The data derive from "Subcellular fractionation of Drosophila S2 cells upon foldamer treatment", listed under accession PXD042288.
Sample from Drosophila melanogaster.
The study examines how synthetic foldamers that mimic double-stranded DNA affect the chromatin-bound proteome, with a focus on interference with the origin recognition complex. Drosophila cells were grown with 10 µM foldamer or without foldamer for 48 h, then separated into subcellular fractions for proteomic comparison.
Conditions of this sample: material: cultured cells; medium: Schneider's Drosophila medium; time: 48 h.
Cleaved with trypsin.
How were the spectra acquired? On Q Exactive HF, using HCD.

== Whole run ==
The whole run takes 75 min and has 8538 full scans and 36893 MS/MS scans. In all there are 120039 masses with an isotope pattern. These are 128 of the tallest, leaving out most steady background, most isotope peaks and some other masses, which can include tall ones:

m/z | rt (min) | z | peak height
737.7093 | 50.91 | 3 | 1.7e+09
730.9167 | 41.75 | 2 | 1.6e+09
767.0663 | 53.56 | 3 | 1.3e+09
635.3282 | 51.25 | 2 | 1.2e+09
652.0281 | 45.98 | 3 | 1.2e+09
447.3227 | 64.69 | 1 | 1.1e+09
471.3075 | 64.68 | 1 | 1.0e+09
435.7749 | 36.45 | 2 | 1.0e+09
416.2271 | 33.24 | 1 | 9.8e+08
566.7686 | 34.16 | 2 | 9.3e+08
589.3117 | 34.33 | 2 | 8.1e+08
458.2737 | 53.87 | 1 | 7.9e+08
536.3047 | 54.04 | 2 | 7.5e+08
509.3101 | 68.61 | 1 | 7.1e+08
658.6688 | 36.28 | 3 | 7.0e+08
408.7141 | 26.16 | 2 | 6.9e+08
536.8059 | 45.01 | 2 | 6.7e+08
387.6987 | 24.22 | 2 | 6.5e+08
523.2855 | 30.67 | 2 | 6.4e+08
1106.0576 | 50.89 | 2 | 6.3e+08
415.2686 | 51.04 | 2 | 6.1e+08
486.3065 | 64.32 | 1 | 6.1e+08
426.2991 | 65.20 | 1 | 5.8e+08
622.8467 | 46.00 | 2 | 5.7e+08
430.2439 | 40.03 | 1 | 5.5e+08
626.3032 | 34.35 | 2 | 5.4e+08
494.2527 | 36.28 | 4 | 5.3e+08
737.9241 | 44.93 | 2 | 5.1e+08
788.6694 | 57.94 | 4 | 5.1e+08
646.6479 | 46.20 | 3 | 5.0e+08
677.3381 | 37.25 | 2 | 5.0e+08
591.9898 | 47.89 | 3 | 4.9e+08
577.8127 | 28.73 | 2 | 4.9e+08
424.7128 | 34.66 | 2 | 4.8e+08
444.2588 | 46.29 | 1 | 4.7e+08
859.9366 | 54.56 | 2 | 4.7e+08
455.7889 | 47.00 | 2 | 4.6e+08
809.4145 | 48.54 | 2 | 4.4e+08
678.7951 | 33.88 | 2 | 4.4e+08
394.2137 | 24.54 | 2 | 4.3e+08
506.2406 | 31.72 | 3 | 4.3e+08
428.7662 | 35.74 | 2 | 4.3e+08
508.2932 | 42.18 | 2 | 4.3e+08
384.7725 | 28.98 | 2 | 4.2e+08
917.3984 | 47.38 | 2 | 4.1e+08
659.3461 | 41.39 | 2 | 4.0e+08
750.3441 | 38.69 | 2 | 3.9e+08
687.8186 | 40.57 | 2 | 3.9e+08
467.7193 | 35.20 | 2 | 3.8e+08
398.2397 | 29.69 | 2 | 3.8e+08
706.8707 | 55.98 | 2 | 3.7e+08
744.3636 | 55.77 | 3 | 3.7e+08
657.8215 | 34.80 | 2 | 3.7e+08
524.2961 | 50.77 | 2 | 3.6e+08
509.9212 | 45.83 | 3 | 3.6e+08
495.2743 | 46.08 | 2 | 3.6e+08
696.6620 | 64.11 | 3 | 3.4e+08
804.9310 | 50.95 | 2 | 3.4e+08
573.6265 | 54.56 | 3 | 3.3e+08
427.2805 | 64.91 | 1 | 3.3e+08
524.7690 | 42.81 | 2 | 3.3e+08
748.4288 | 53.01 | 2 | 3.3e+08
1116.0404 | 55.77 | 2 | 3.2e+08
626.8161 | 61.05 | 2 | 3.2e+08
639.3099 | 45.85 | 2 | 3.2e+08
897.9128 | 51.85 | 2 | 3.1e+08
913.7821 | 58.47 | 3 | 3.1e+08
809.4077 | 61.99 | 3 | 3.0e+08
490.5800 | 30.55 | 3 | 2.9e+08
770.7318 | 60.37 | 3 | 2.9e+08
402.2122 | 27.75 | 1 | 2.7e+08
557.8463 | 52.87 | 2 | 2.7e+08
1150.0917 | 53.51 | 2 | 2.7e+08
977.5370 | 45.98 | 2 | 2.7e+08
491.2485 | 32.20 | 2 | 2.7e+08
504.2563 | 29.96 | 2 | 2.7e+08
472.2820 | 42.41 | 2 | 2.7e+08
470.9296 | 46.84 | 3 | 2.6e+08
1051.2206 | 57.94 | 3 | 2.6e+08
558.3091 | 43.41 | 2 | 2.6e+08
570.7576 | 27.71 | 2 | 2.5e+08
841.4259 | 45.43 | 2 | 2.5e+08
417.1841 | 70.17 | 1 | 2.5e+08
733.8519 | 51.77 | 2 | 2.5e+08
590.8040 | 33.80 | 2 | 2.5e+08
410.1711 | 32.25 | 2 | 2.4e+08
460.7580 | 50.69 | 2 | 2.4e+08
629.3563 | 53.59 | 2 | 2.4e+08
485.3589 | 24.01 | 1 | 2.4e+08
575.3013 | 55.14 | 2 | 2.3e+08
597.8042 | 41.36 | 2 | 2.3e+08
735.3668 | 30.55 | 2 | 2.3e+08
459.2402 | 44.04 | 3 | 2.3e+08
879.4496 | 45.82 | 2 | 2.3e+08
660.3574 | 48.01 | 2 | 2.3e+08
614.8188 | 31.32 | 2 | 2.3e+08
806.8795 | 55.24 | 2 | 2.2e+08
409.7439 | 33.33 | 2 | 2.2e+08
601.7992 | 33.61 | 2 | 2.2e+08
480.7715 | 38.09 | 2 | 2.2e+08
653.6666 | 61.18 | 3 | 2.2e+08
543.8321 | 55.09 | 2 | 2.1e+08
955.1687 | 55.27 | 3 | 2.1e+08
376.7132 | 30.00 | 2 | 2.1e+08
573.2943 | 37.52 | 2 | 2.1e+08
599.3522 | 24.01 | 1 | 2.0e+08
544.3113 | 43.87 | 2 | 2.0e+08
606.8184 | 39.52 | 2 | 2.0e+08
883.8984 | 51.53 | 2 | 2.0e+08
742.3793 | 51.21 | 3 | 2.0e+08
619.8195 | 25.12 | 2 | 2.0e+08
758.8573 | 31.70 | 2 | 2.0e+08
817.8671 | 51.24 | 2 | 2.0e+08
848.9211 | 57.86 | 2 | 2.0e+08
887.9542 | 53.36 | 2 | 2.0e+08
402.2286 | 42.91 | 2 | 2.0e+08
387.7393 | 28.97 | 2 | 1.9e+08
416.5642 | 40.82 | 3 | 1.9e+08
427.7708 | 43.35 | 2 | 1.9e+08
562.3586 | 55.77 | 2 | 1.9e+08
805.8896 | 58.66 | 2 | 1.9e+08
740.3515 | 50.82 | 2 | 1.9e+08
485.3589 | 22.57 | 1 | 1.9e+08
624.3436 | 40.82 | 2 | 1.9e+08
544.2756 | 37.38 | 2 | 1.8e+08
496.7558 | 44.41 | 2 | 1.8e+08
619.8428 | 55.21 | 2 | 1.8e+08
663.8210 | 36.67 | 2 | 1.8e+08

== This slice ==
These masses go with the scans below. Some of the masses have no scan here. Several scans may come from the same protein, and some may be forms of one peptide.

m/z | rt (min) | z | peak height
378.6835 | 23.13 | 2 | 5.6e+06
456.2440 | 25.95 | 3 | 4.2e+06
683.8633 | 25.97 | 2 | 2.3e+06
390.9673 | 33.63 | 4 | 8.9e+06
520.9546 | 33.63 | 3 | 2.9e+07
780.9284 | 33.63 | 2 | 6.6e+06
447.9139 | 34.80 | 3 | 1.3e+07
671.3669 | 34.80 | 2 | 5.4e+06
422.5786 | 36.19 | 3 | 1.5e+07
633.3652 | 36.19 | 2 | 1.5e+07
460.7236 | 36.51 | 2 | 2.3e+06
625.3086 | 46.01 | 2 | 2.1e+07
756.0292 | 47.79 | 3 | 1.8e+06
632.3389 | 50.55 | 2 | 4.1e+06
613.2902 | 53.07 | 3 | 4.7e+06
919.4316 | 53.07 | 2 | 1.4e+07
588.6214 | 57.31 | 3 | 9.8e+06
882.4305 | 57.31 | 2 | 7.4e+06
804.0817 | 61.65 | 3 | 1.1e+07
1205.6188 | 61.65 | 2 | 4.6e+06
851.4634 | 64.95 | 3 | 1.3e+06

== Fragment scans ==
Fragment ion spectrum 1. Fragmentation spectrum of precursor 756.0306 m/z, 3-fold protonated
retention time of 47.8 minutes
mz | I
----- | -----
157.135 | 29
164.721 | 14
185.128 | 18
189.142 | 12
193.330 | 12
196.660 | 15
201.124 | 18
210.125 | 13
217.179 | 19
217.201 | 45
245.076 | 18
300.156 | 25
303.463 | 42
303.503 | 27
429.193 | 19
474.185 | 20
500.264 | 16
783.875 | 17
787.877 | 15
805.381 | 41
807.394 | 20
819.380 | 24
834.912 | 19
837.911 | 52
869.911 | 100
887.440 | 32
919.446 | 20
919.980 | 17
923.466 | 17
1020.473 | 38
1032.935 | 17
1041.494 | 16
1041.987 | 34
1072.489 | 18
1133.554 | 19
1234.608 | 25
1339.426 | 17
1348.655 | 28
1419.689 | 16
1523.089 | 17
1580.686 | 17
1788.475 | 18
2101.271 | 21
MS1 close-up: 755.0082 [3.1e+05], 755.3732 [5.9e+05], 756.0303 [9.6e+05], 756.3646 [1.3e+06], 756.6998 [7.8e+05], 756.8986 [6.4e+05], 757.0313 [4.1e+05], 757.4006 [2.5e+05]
Ions assigned: 1020.473 is y8, 1133.554 is y9 +L, 1234.608 is y10 +T, 1348.655 is y11 +N, 1419.689 is y12 +A, 783.875 is y13++ +M[+15.9949], 819.380 is y14++ +A, 869.911 is y15++ +T, 919.446 is y16++ +V, 1041.494 is y18++ +DE, 185.128 is b2 +LA, 300.156 is b3 +D, 429.193 is b4 +E, 837.911 is y15-CH4SO++, 887.440 is y16-CH4SO++, 157.135 is a2, 1041.987 is y18++ isotope
Interpretation: LADEVTAM[+15.9949]ANTLC[+58.0055]ELRQEGK
Reliability: good

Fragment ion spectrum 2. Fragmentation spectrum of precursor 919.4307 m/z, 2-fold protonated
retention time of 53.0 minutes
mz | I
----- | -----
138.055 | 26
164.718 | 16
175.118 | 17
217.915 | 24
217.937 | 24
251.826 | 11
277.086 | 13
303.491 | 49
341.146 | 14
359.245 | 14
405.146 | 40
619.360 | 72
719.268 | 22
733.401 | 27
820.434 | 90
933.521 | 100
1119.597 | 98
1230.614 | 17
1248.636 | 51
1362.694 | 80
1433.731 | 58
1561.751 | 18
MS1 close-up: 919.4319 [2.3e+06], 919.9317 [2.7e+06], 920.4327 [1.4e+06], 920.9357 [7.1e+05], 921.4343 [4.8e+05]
Ions assigned: 175.118 is y1 +R, 359.245 is y3 +AL, 619.360 is y5 +PY, 733.401 is y6 +N, 820.434 is y7 +S, 933.521 is y8 +L, 1119.597 is y9 +W, 1248.636 is y10 +E, 1362.694 is y11 +N, 1433.731 is y12 +A, 1561.751 is y13 +Q, 277.086 is b2 +M[Oxidation]E, 405.146 is b3 +Q, 719.268 is b6 +ANE, 1230.614 is y10-H2O, 341.146 is b3-CH4SO
Interpretation: M[Oxidation]EQANEWLSNPYALR
Reliability: firm

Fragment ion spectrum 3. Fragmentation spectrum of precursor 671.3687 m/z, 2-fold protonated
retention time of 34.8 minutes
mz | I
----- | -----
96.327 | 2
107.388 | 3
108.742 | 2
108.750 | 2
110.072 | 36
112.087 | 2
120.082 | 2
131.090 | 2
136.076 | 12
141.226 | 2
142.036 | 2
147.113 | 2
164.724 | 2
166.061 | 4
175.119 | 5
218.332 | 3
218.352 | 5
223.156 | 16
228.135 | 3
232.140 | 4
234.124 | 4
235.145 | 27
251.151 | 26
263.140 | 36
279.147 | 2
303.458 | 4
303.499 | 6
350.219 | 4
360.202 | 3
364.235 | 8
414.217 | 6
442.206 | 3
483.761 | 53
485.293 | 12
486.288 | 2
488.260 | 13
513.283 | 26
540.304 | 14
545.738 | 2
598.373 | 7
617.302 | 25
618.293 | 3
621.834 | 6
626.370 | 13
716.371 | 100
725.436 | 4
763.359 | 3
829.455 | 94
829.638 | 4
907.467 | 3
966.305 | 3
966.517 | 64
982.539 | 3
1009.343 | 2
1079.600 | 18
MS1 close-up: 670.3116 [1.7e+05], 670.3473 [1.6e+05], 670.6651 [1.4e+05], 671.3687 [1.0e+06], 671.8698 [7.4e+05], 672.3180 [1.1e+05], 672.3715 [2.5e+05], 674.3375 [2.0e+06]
Ions assigned: 175.119 is y1 +R, 232.140 is y2 +G, 360.202 is y3 +Q, 488.260 is y4 +Q, 617.302 is y5 +E, 716.371 is y6 +V, 829.455 is y7 +I, 966.517 is y8 +H, 483.761 is y8++, 1079.600 is y9 +I, 540.304 is y9++, 621.834 is y10++ +Y, 263.140 is b2 +VY, 513.283 is b4 +IH, 626.370 is b5 +I, 725.436 is b6 +V, 982.539 is b8 +EQ, 235.145 is a2, 485.293 is a4, 598.373 is a5, 223.156 is internal IH-CO, 251.151 is internal IH, 350.219 is internal HIV, 364.235 is internal IHI, 414.217 is internal YIH, 110.072 is Imm-H, 112.087 is Imm-R-NH3, 136.076 is Imm-Y
Interpretation: VYIHIVEQQGR
Reliability: firm

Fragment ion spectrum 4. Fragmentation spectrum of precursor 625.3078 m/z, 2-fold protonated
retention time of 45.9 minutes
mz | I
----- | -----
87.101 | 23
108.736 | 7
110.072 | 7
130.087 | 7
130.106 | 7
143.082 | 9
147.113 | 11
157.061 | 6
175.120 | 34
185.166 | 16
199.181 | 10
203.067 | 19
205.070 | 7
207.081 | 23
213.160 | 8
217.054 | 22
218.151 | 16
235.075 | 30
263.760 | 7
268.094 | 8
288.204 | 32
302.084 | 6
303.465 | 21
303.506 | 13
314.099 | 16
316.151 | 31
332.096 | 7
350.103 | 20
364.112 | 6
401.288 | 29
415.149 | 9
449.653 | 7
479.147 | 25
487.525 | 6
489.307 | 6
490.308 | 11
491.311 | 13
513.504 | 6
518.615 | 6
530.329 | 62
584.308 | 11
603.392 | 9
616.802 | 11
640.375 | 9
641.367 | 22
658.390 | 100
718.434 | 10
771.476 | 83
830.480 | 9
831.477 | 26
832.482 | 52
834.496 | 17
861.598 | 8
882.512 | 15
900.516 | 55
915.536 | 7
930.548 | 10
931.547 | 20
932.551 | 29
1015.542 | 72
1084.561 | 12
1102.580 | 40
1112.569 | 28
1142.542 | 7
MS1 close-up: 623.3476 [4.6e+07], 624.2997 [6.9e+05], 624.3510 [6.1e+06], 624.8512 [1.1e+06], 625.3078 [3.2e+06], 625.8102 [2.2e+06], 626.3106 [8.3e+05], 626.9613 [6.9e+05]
Ions assigned: 175.120 is y1 +R, 288.204 is y2 +I, 401.288 is y3 +I, 530.329 is y4 +E, 658.390 is y5 +Q, 771.476 is y6 +L, 900.516 is y7 +E, 1015.542 is y8 +D, 1102.580 is y9 +S, 235.075 is b2 +M[Oxidation]S, 350.103 is b3 +D, 479.147 is b4 +E, 640.375 is y5-H2O, 641.367 is y5-NH3, 882.512 is y7-H2O, 1084.561 is y9-H2O, 332.096 is b3-H2O, 415.149 is b4-CH4SO, 207.081 is a2, 616.802 is p-NH3++, 203.067 is internal SD
Interpretation: M[Oxidation]SDELQEIIR
Reliability: firm

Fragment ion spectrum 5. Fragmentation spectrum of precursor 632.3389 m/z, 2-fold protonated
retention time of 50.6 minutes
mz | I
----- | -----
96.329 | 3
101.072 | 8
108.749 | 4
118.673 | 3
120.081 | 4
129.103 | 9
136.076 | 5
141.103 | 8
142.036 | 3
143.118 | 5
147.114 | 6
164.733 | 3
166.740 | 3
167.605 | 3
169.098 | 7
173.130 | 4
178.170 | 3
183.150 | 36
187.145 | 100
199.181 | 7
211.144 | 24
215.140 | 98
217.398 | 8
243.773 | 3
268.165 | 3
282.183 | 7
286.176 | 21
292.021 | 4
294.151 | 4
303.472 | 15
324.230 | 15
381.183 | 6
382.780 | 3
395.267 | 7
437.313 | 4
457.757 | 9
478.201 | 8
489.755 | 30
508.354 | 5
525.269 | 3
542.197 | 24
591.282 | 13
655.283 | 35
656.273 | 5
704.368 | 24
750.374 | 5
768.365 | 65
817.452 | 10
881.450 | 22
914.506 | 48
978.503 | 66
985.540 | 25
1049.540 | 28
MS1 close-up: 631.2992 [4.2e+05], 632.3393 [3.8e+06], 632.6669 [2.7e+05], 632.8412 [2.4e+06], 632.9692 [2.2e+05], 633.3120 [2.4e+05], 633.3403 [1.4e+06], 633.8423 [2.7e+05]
Ions assigned: 147.114 is y1 +K, 294.151 is y2 +M[+15.9949], 381.183 is y3 +S, 542.197 is y4 +C[+58.0055], 655.283 is y5 +I, 768.365 is y6 +L, 881.450 is y7 +I, 978.503 is y8 +P, 489.755 is y8++, 1049.540 is y9 +A, 525.269 is y9++, 215.140 is b2 +TL, 286.176 is b3 +A, 129.103 is y1-H2O, 478.201 is y4-CH4SO, 591.282 is y5-CH4SO, 704.368 is y6-CH4SO, 817.452 is y7-CH4SO, 914.506 is y8-CH4SO, 457.757 is y8-CH4SO++, 985.540 is y9-CH4SO, 268.165 is b3-H2O, 187.145 is a2, 141.103 is internal AP-CO, 169.098 is internal AP, 183.150 is internal PI-CO, 211.144 is internal PI, 282.183 is internal LAP, 324.230 is internal PIL, 395.267 is internal LAPI, 437.313 is internal PILI
Interpretation: TLAPILIC[+58.0055]SM[+15.9949]K
Reliability: good

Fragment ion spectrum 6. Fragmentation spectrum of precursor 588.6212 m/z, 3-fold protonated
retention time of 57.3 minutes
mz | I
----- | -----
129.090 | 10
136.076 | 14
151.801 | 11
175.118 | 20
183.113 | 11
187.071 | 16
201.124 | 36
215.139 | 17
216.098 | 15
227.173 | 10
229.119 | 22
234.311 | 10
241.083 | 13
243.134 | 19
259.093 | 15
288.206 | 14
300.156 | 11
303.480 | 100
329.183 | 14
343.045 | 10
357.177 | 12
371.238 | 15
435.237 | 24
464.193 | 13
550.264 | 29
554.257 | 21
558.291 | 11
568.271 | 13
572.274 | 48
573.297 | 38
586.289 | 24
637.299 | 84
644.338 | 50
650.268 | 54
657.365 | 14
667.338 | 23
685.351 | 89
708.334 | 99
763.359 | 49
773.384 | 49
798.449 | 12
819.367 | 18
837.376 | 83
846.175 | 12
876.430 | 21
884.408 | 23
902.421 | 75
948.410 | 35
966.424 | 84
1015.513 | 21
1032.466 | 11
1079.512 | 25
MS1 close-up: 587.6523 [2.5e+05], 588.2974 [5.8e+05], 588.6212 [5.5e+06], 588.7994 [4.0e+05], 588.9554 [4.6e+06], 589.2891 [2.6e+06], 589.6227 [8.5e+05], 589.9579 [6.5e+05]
Ions assigned: 175.118 is y1 +R, 288.206 is y2 +L, 435.237 is y3 +M[Oxidation], 550.264 is y4 +D, 637.299 is y5 +S, 708.334 is y6 +A, 837.376 is y7 +E, 966.424 is y8 +E, 1079.512 is y9 +L, 229.119 is b2 +VE, 357.177 is b4 +GA, 572.274 is b6 +SQ, 685.351 is b7 +L, 798.449 is b8 +L, 371.238 is y3-CH4SO, 573.297 is y5-CH4SO, 644.338 is y6-CH4SO, 773.384 is y7-CH4SO, 819.367 is y7-H2O, 902.421 is y8-CH4SO, 948.410 is y8-H2O, 1015.513 is y9-CH4SO, 554.257 is b6-H2O, 667.338 is b7-H2O, 201.124 is a2, 329.183 is a4, 187.071 is internal EG, 215.139 is internal LE-CO, 216.098 is internal SQ, 241.083 is internal EE-H2O, 243.134 is internal LE, 259.093 is internal EE
Interpretation: VEGASQLLEEASDM[Oxidation]LR
Reliability: firm

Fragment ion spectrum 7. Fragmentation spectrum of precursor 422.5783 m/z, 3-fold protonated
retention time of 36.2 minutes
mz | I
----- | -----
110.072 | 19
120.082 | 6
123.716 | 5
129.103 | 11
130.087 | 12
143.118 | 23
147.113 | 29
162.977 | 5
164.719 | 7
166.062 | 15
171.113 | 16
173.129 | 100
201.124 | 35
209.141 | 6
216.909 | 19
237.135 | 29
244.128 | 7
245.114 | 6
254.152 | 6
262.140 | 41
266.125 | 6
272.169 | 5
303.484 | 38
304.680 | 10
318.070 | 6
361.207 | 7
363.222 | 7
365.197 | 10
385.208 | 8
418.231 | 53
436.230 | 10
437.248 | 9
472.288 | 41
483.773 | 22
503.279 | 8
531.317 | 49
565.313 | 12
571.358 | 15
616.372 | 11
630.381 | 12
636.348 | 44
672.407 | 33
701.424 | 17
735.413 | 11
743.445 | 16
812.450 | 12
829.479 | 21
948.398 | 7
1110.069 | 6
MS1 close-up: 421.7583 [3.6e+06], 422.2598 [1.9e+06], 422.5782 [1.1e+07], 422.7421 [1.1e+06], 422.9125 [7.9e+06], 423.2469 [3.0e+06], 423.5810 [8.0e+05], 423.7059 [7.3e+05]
Ions assigned: 147.113 is y1 +K, 262.140 is y2 +D, 361.207 is y3 +V, 418.231 is y4 +G, 531.317 is y5 +L, 630.381 is y6 +V, 701.424 is y7 +A, 829.479 is y8 +Q, 483.773 is y9++ +H, 201.124 is b2 +SL, 437.248 is b4 +VH, 565.313 is b5 +Q, 636.348 is b6 +A, 735.413 is b7 +V, 129.103 is y1-H2O, 130.087 is y1-NH3, 244.128 is y2-H2O, 245.114 is y2-NH3, 812.450 is y8-NH3, 173.129 is a2, 143.118 is internal AV-CO, 171.113 is internal AV, 209.141 is internal VH-CO, 237.135 is internal VH, 266.125 is internal HQ, 365.197 is internal VHQ, 385.208 is internal LGVD, 436.230 is internal VHQA, 110.072 is Imm-H
Interpretation: SLVHQAVLGVDK
Reliability: firm

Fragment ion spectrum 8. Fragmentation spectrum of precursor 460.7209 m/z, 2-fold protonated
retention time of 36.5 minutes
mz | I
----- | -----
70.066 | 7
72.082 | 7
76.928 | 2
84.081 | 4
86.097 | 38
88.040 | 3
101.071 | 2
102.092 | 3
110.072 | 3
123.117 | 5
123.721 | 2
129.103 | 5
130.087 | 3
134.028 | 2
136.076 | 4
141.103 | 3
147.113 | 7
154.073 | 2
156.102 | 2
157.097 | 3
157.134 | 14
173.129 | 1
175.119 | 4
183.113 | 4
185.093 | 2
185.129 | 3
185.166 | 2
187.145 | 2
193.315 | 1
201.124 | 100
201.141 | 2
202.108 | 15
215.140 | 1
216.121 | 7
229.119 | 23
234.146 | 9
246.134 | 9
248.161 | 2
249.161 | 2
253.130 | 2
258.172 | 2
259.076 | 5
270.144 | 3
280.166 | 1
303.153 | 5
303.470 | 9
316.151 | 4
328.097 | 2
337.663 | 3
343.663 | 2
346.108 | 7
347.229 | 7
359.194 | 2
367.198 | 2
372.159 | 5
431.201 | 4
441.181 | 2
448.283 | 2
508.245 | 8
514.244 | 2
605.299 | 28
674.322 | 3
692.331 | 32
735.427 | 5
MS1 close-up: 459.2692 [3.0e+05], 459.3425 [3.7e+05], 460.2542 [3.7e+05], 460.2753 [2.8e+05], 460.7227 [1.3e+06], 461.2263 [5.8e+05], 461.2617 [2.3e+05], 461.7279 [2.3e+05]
Ions assigned: 147.113 is y1 +K, 234.146 is y2 +S, 347.229 is y3 +L, 508.245 is y4 +C[+58.0055], 605.299 is y5 +P, 303.153 is y5++, 692.331 is y6 +S, 229.119 is b2 +DL, 316.151 is b3 +S, 129.103 is y1-H2O, 130.087 is y1-NH3, 674.322 is y6-H2O, 337.663 is y6-H2O++, 88.040 is a1, 201.124 is a2, 157.097 is internal SP-CO, 185.093 is internal SP, 259.076 is internal PC[+58.0055], 328.097 is internal SPC[+58.0055]-H2O, 346.108 is internal SPC[+58.0055], 372.159 is internal PC[+58.0055]L, 70.066 is Imm-P, 84.081 is Imm-K-NH3, 86.097 is Imm-L/I
Interpretation: DLSPC[+58.0055]LSK
Reliability: good

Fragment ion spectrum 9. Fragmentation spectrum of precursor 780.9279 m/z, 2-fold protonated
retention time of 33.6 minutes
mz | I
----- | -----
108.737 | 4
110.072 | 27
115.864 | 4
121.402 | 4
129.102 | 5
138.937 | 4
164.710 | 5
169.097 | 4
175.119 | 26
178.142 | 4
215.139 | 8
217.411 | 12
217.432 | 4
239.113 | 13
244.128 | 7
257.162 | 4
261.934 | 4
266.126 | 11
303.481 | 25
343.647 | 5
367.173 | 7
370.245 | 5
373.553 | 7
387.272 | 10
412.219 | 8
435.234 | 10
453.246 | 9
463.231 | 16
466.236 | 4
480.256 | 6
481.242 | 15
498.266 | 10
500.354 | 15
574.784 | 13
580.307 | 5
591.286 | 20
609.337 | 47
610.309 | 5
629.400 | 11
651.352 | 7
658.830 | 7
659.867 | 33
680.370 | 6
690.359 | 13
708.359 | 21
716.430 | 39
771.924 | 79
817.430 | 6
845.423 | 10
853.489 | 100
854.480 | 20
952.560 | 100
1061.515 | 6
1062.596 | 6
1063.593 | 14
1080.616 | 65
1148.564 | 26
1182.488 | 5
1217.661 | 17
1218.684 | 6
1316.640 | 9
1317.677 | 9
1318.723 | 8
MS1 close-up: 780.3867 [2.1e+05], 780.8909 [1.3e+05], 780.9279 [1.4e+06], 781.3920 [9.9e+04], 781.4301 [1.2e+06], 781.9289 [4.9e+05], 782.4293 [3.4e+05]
Ions assigned: 175.119 is y1 +R, 387.272 is y3 +LV, 500.354 is y4 +I, 629.400 is y5 +E, 716.430 is y6 +S, 853.489 is y7 +H, 952.560 is y8 +V, 1080.616 is y9 +Q, 1217.661 is y10 +H, 609.337 is y10++, 1318.723 is y11 +T, 659.867 is y11++, 481.242 is b4, 708.359 is b6 +QV, 845.423 is b7 +H, 1061.515 is b9 +SE, 257.162 is y2-NH3, 370.245 is y3-NH3, 1062.596 is y9-H2O, 1063.593 is y9-NH3, 651.352 is y11-NH3++, 463.231 is b4-H2O, 591.286 is b5-H2O, 690.359 is b6-H2O, 215.139 is a2, 453.246 is a4, 680.370 is a6, 817.430 is a7, 771.924 is p-H2O++, 239.113 is internal TH, 266.126 is internal HQ, 367.173 is internal THQ, 480.256 is internal LTHQ, 110.072 is Imm-H
Interpretation: ELTHQVHSEILVR
Reliability: firm

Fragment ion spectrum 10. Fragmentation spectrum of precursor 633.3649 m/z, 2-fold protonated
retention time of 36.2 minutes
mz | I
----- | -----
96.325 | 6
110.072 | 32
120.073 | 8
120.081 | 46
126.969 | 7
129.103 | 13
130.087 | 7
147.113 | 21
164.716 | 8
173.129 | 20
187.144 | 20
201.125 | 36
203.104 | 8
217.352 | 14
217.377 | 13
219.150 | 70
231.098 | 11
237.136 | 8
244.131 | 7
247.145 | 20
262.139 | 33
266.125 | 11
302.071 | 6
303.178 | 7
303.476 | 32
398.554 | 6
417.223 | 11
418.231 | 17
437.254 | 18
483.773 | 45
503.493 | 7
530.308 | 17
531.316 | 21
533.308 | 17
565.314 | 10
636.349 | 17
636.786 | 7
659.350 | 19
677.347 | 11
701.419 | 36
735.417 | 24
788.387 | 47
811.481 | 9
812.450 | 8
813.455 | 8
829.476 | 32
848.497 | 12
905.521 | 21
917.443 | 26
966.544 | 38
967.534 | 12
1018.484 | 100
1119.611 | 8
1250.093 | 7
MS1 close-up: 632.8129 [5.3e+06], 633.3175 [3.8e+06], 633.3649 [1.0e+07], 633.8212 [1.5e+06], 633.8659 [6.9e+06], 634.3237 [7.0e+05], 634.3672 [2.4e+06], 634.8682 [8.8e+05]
Same neutral mass as scan 7, in a different charge state and at about the same time. Shared peaks include that scan's b7, y1, y2, y4, y5, y7, y8 and y9++.
Ions assigned: 147.113 is y1 +K, 262.139 is y2 +D, 418.231 is y4 +GV, 531.316 is y5 +L, 701.419 is y7 +AV, 829.476 is y8 +Q, 966.544 is y9 +H, 483.773 is y9++, 533.308 is y10++ +V, 201.125 is b2 +SL, 437.254 is b4 +VH, 565.314 is b5 +Q, 636.349 is b6 +A, 735.417 is b7 +V, 848.497 is b8 +L, 905.521 is b9 +G, 1119.611 is b11 +VD, 129.103 is y1-H2O, 130.087 is y1-NH3, 244.131 is y2-H2O, 811.481 is y8-H2O, 812.450 is y8-NH3, 173.129 is a2, 237.136 is internal VH, 266.125 is internal HQ, 110.072 is Imm-H, 813.455 is y8-NH3 isotope
Interpretation: SLVHQAVLGVDK
Reliability: firm
Further peaks fit a co-eluting peptide: FVTEEELNQR, 2+, precursor 632.81. Ions: 247.145 is b2, 303.178 is y2, 417.223 is y3, 530.308 is y4, 659.350 is y5, 788.387 is y6, 1018.484 is y8

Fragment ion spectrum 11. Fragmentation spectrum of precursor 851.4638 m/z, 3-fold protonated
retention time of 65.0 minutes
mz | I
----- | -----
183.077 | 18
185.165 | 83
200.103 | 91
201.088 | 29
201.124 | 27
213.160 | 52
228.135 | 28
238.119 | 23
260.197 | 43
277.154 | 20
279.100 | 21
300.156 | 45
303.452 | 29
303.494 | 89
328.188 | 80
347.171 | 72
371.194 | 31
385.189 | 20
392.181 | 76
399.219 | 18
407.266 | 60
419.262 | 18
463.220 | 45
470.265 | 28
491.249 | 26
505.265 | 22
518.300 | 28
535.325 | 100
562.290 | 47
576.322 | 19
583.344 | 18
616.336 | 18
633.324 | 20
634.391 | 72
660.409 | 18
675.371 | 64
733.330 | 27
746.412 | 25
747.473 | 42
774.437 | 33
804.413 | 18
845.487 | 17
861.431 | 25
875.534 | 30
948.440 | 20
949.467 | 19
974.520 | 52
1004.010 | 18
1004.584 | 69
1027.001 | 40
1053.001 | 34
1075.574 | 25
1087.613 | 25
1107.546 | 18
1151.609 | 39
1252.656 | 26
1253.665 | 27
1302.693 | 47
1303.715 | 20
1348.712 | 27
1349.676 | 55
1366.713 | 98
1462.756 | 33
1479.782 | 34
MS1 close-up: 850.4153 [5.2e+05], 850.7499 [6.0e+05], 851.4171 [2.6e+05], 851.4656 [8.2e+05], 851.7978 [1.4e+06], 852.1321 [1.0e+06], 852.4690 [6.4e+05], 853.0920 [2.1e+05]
Ions assigned: 260.197 is y2 +LK, 407.266 is y3 +F, 535.325 is y4 +Q, 634.391 is y5 +V, 747.473 is y6 +L, 875.534 is y7 +Q, 1004.584 is y8 +E, 1151.609 is y9 +M[Oxidation], 1252.656 is y10 +T, 1366.713 is y11 +N, 1479.782 is y12 +I, 213.160 is b2 +VL, 328.188 is b3 +D, 491.249 is b4 +Y, 675.371 is b6 +LA, 774.437 is b7 +V, 845.487 is b8 +A, 974.520 is b9 +E, 518.300 is y4-NH3, 1087.613 is y9-CH4SO, 1348.712 is y11-H2O, 1349.676 is y11-NH3, 1462.756 is y12-NH3, 185.165 is a2, 183.077 is internal AE-H2O, 201.088 is internal AE, 228.135 is internal IN, 277.154 is internal YL, 279.100 is internal DY, 300.156 is internal VAE, 371.194 is internal EQL, 392.181 is internal LDY, 463.220 is internal DYLA, 505.265 is internal LDYL, 1253.665 is y10 isotope
Interpretation: VLDYLAVAEVINTM[Oxidation]EQLVQFLK
Reliability: firm

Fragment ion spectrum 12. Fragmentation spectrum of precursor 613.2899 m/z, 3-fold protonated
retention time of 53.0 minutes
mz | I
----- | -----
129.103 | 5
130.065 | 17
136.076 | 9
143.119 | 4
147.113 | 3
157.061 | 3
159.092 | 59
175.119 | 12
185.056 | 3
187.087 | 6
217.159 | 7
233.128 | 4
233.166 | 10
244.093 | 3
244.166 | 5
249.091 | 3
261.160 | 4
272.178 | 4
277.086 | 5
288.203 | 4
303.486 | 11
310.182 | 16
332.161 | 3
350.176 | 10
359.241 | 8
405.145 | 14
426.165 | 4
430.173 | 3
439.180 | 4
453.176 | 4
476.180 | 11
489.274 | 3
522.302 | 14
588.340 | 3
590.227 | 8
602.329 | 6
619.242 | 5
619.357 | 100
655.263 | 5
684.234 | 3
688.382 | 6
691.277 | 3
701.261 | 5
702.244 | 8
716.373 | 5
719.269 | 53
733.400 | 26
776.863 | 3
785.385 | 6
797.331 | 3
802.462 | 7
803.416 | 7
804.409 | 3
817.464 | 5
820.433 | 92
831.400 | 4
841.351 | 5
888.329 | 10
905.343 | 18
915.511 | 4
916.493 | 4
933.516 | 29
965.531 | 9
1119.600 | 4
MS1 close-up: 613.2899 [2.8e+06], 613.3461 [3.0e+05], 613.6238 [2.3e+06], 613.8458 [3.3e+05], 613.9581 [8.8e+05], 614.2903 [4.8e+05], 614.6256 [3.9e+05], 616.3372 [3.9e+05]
Same neutral mass as scan 2, in a different charge state and at about the same time. Shared peaks include that scan's b6, y1, y3, y5, y6, y7, y8 and y9.
Ions assigned: 175.119 is y1 +R, 288.203 is y2 +L, 359.241 is y3 +A, 522.302 is y4 +Y, 619.357 is y5 +P, 310.182 is y5++, 733.400 is y6 +N, 820.433 is y7 +S, 933.516 is y8 +L, 1119.600 is y9 +W, 277.086 is b2 +M[Oxidation]E, 405.145 is b3 +Q, 476.180 is b4 +A, 590.227 is b5 +N, 719.269 is b6 +E, 905.343 is b7 +W, 602.329 is y5-NH3, 716.373 is y6-NH3, 915.511 is y8-H2O, 916.493 is y8-NH3, 701.261 is b6-H2O, 702.244 is b6-NH3, 841.351 is b7-CH4SO, 888.329 is b7-NH3, 249.091 is a2, 691.277 is a6, 244.093 is internal NE, 332.161 is internal PYA, 430.173 is internal NEW, 136.076 is Imm-Y, 159.092 is Imm-W
Interpretation: M[Oxidation]EQANEWLSNPYALR
Reliability: firm

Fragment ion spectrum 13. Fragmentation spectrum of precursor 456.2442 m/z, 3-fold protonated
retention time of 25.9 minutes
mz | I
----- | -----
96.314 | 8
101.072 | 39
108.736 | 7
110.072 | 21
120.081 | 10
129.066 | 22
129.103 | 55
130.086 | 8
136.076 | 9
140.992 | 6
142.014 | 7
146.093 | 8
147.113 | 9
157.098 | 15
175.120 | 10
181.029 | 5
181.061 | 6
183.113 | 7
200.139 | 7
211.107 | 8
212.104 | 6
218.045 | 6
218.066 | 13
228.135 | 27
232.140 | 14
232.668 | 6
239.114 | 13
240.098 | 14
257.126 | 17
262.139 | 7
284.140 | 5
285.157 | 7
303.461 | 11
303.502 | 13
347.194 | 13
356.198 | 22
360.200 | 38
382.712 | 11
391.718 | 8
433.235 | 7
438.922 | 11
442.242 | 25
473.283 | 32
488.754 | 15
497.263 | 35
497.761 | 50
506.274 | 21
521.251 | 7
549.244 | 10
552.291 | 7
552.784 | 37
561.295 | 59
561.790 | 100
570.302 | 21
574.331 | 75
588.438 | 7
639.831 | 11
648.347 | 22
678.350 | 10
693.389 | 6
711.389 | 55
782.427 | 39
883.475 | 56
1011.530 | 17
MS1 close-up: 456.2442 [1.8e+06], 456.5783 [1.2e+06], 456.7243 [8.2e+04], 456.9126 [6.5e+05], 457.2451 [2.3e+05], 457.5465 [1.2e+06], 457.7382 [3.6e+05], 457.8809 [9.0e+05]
Ions assigned: 175.120 is y1 +R, 232.140 is y2 +G, 360.200 is y3 +Q, 473.283 is y4 +I, 574.331 is y5 +T, 711.389 is y6 +H, 782.427 is y7 +A, 391.718 is y7++, 883.475 is y8 +T, 442.242 is y8++, 1011.530 is y9 +Q, 506.274 is y9++, 570.302 is y10++ +Q, 648.347 is y12++ +GV, 129.066 is b2 +AG, 228.135 is b3 +V, 356.198 is b4 +Q, 693.389 is y6-H2O, 347.194 is y6-H2O++, 382.712 is y7-H2O++, 433.235 is y8-H2O++, 497.263 is y9-H2O++, 497.761 is y9-NH3++, 561.295 is y10-H2O++, 561.790 is y10-NH3++, 639.831 is y12-NH3++, 101.072 is a2, 200.139 is a3, 129.103 is internal GV-CO, 157.098 is internal GV, 239.114 is internal HT, 257.126 is internal QQ, 285.157 is internal GVQ, 110.072 is Imm-H
Interpretation: AGVQQTAHTIQGR
Reliability: firm

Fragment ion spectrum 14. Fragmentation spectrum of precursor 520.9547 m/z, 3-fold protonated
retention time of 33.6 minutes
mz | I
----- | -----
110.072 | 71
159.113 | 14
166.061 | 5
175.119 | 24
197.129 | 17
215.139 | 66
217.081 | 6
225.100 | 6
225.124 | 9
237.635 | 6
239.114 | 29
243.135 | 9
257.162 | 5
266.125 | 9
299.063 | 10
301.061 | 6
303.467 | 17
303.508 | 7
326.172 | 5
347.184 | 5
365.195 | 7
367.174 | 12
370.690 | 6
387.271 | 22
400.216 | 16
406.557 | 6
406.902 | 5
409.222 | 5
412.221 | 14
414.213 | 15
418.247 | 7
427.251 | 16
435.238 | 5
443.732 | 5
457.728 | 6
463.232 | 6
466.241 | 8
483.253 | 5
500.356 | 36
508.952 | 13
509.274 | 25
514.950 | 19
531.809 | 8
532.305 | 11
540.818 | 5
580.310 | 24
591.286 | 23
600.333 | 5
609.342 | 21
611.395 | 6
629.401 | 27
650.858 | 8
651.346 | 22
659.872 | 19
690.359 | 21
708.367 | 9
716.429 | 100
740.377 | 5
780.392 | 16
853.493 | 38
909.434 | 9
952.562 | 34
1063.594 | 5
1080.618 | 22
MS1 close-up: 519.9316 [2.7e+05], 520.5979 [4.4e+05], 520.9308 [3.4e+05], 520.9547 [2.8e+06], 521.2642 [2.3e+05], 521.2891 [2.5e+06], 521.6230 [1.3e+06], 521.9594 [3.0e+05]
Same neutral mass as scan 9, in a different charge state and at about the same time. The peaks in common include that scan's y4, y5, y6, y7, y8, y9, y10++ and y11++.
Ions assigned: 175.119 is y1 +R, 387.271 is y3 +LV, 500.356 is y4 +I, 629.401 is y5 +E, 716.429 is y6 +S, 853.493 is y7 +H, 427.251 is y7++, 952.562 is y8 +V, 1080.618 is y9 +Q, 540.818 is y9++, 609.342 is y10++ +H, 659.872 is y11++ +T, 243.135 is b2 +EL, 708.367 is b6, 257.162 is y2-NH3, 611.395 is y5-H2O, 418.247 is y7-H2O++, 1063.594 is y9-NH3, 531.809 is y9-H2O++, 532.305 is y9-NH3++, 600.333 is y10-H2O++, 650.858 is y11-H2O++, 651.346 is y11-NH3++, 225.124 is b2-H2O, 326.172 is b3-H2O, 463.232 is b4-H2O, 591.286 is b5-H2O, 690.359 is b6-H2O, 414.213 is b7-H2O++, 457.728 is b8-H2O++, 215.139 is a2, 514.950 is p-H2O+++, 217.081 is internal SE, 225.100 is internal HS, 239.114 is internal TH, 266.125 is internal HQ, 365.195 is internal HQV, 367.174 is internal THQ, 466.241 is internal THQV, 110.072 is Imm-H
Interpretation: ELTHQVHSEILVR
Reliability: firm

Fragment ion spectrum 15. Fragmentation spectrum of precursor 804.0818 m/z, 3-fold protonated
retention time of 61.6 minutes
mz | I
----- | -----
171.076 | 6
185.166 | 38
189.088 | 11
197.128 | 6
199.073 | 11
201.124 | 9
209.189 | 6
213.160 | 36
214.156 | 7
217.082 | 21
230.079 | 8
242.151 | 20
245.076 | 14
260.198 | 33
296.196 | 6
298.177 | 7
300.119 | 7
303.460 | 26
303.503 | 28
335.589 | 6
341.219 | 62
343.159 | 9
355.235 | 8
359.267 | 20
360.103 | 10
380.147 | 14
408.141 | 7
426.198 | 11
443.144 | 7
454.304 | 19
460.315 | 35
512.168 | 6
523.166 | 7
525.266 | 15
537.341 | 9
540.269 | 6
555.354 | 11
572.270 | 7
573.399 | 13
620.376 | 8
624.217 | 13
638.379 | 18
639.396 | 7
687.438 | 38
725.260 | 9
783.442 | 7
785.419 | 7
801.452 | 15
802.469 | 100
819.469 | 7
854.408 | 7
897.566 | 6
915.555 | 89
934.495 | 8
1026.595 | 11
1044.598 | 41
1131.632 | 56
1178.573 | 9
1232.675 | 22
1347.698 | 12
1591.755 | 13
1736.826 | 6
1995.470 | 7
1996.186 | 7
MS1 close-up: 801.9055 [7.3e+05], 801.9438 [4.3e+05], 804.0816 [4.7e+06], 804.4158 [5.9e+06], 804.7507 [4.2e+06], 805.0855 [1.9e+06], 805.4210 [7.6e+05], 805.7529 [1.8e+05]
Ions assigned: 260.198 is y2 +LK, 359.267 is y3 +V, 460.315 is y4 +T, 573.399 is y5 +L, 687.438 is y6 +N, 802.469 is y7 +D, 915.555 is y8 +L, 1044.598 is y9 +E, 1131.632 is y10 +S, 1232.675 is y11 +T, 1347.698 is y12 +D, 1591.755 is y14 +DE, 213.160 is b2 +VL, 341.219 is b3 +Q, 454.304 is b4 +L, 555.354 is b5 +T, 819.469 is b7 +TY, 934.495 is b8 +D, 1178.573 is b10 +ED, 1026.595 is y9-H2O, 1736.826 is y15-H2O, 537.341 is b5-H2O, 801.452 is b7-H2O, 185.166 is a2, 171.076 is internal TS-H2O, 189.088 is internal TS, 199.073 is internal DT-H2O, 201.124 is internal TV, 214.156 is internal LQ-CO, 217.082 is internal DT, 230.079 is internal DN, 242.151 is internal LQ, 245.076 is internal DE, 355.235 is internal LQL, 360.103 is internal DED, 380.147 is internal TYD, 408.141 is internal YDE, 523.166 is internal YDED
Interpretation: VLQLTTYDEDTSELDNLTVLK
Reliability: firm

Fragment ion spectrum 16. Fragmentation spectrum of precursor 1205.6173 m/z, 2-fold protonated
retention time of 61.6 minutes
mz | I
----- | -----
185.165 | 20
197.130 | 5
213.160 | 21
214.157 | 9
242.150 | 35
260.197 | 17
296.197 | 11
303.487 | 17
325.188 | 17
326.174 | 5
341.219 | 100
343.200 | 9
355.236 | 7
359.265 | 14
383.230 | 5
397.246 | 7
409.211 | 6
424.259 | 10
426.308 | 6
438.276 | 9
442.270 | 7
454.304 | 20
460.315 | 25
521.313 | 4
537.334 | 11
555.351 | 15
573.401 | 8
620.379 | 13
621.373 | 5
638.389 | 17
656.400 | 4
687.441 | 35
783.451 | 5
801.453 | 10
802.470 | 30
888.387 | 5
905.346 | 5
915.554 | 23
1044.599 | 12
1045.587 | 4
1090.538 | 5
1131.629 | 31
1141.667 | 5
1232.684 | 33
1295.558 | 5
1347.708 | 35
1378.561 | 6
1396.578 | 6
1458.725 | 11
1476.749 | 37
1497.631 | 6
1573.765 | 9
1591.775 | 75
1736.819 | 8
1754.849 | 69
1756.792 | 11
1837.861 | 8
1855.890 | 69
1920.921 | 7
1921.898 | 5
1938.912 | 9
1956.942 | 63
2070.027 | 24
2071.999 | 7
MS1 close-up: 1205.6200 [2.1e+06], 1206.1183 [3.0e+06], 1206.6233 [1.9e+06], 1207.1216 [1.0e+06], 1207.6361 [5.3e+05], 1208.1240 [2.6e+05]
Same neutral mass as scan 15, in a different charge state and at about the same time. Recurring here: that scan's y6, y7, y8, y9, y10, y11, y12 and y14.
Ions assigned: 260.197 is y2 +LK, 359.265 is y3 +V, 460.315 is y4 +T, 573.401 is y5 +L, 687.441 is y6 +N, 802.470 is y7 +D, 915.554 is y8 +L, 1044.599 is y9 +E, 1131.629 is y10 +S, 1232.684 is y11 +T, 1347.708 is y12 +D, 1476.749 is y13 +E, 1591.775 is y14 +D, 1754.849 is y15 +Y, 1855.890 is y16 +T, 1956.942 is y17 +T, 2070.027 is y18 +L, 213.160 is b2 +VL, 341.219 is b3 +Q, 454.304 is b4 +L, 555.351 is b5 +T, 656.400 is b6 +T, 1837.861 is b16, 1458.725 is y13-H2O, 1573.765 is y14-H2O, 1736.819 is y15-H2O, 1938.912 is y17-H2O, 1090.538 is y19-H2O++, 638.389 is b6-H2O, 801.453 is b7-H2O, 185.165 is a2, 426.308 is a4, 214.157 is internal LQ-CO, 242.150 is internal LQ, 325.188 is internal QLT-H2O, 343.200 is internal QLT, 355.236 is internal LQL
Interpretation: VLQLTTYDEDTSELDNLTVLK
Reliability: firm

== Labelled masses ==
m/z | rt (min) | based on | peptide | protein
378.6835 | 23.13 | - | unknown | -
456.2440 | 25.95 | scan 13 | AGVQQTAHTIQGR | Vinc
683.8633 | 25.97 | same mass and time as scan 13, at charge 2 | AGVQQTAHTIQGR | Vinc
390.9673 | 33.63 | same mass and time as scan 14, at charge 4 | ELTHQVHSEILVR | Vinc
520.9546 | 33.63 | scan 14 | ELTHQVHSEILVR | Vinc
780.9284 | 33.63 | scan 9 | ELTHQVHSEILVR | Vinc
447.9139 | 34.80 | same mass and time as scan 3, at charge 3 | VYIHIVEQQGR | Vinc
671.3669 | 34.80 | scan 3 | VYIHIVEQQGR | Vinc
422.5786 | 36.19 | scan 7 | SLVHQAVLGVDK | Vinc
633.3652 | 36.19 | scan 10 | SLVHQAVLGVDK | Vinc
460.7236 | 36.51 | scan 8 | DLSPC[+58.0055]LSK | Vinc
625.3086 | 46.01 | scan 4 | M[Oxidation]SDELQEIIR | Vinc
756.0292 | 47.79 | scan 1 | LADEVTAM[+15.9949]ANTLC[+58.0055]ELRQEGK | Vinc
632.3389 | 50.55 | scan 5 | TLAPILIC[+58.0055]SM[+15.9949]K | Vinc
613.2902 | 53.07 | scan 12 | M[Oxidation]EQANEWLSNPYALR | Vinc
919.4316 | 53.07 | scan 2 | M[Oxidation]EQANEWLSNPYALR | Vinc
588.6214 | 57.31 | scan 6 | VEGASQLLEEASDM[Oxidation]LR | Vinc
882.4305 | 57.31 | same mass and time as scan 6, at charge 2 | VEGASQLLEEASDM[Oxidation]LR | Vinc
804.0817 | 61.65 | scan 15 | VLQLTTYDEDTSELDNLTVLK | Vinc
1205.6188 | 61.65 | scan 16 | VLQLTTYDEDTSELDNLTVLK | Vinc
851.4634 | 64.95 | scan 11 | VLDYLAVAEVINTM[Oxidation]EQLVQFLK | Vinc

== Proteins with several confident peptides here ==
- Scans 1, 2, 3, 4, 5, 6, 7, 8, 9, 10, 11, 12, 13, 14, 15 and 16: 12 peptides of Vinculin (Vinc, O46037). These scans cover residues 80-95, 140-169, 180-192, 199-220, 236-266, 276-290, 323-342 and 364-388 of its 961 residues.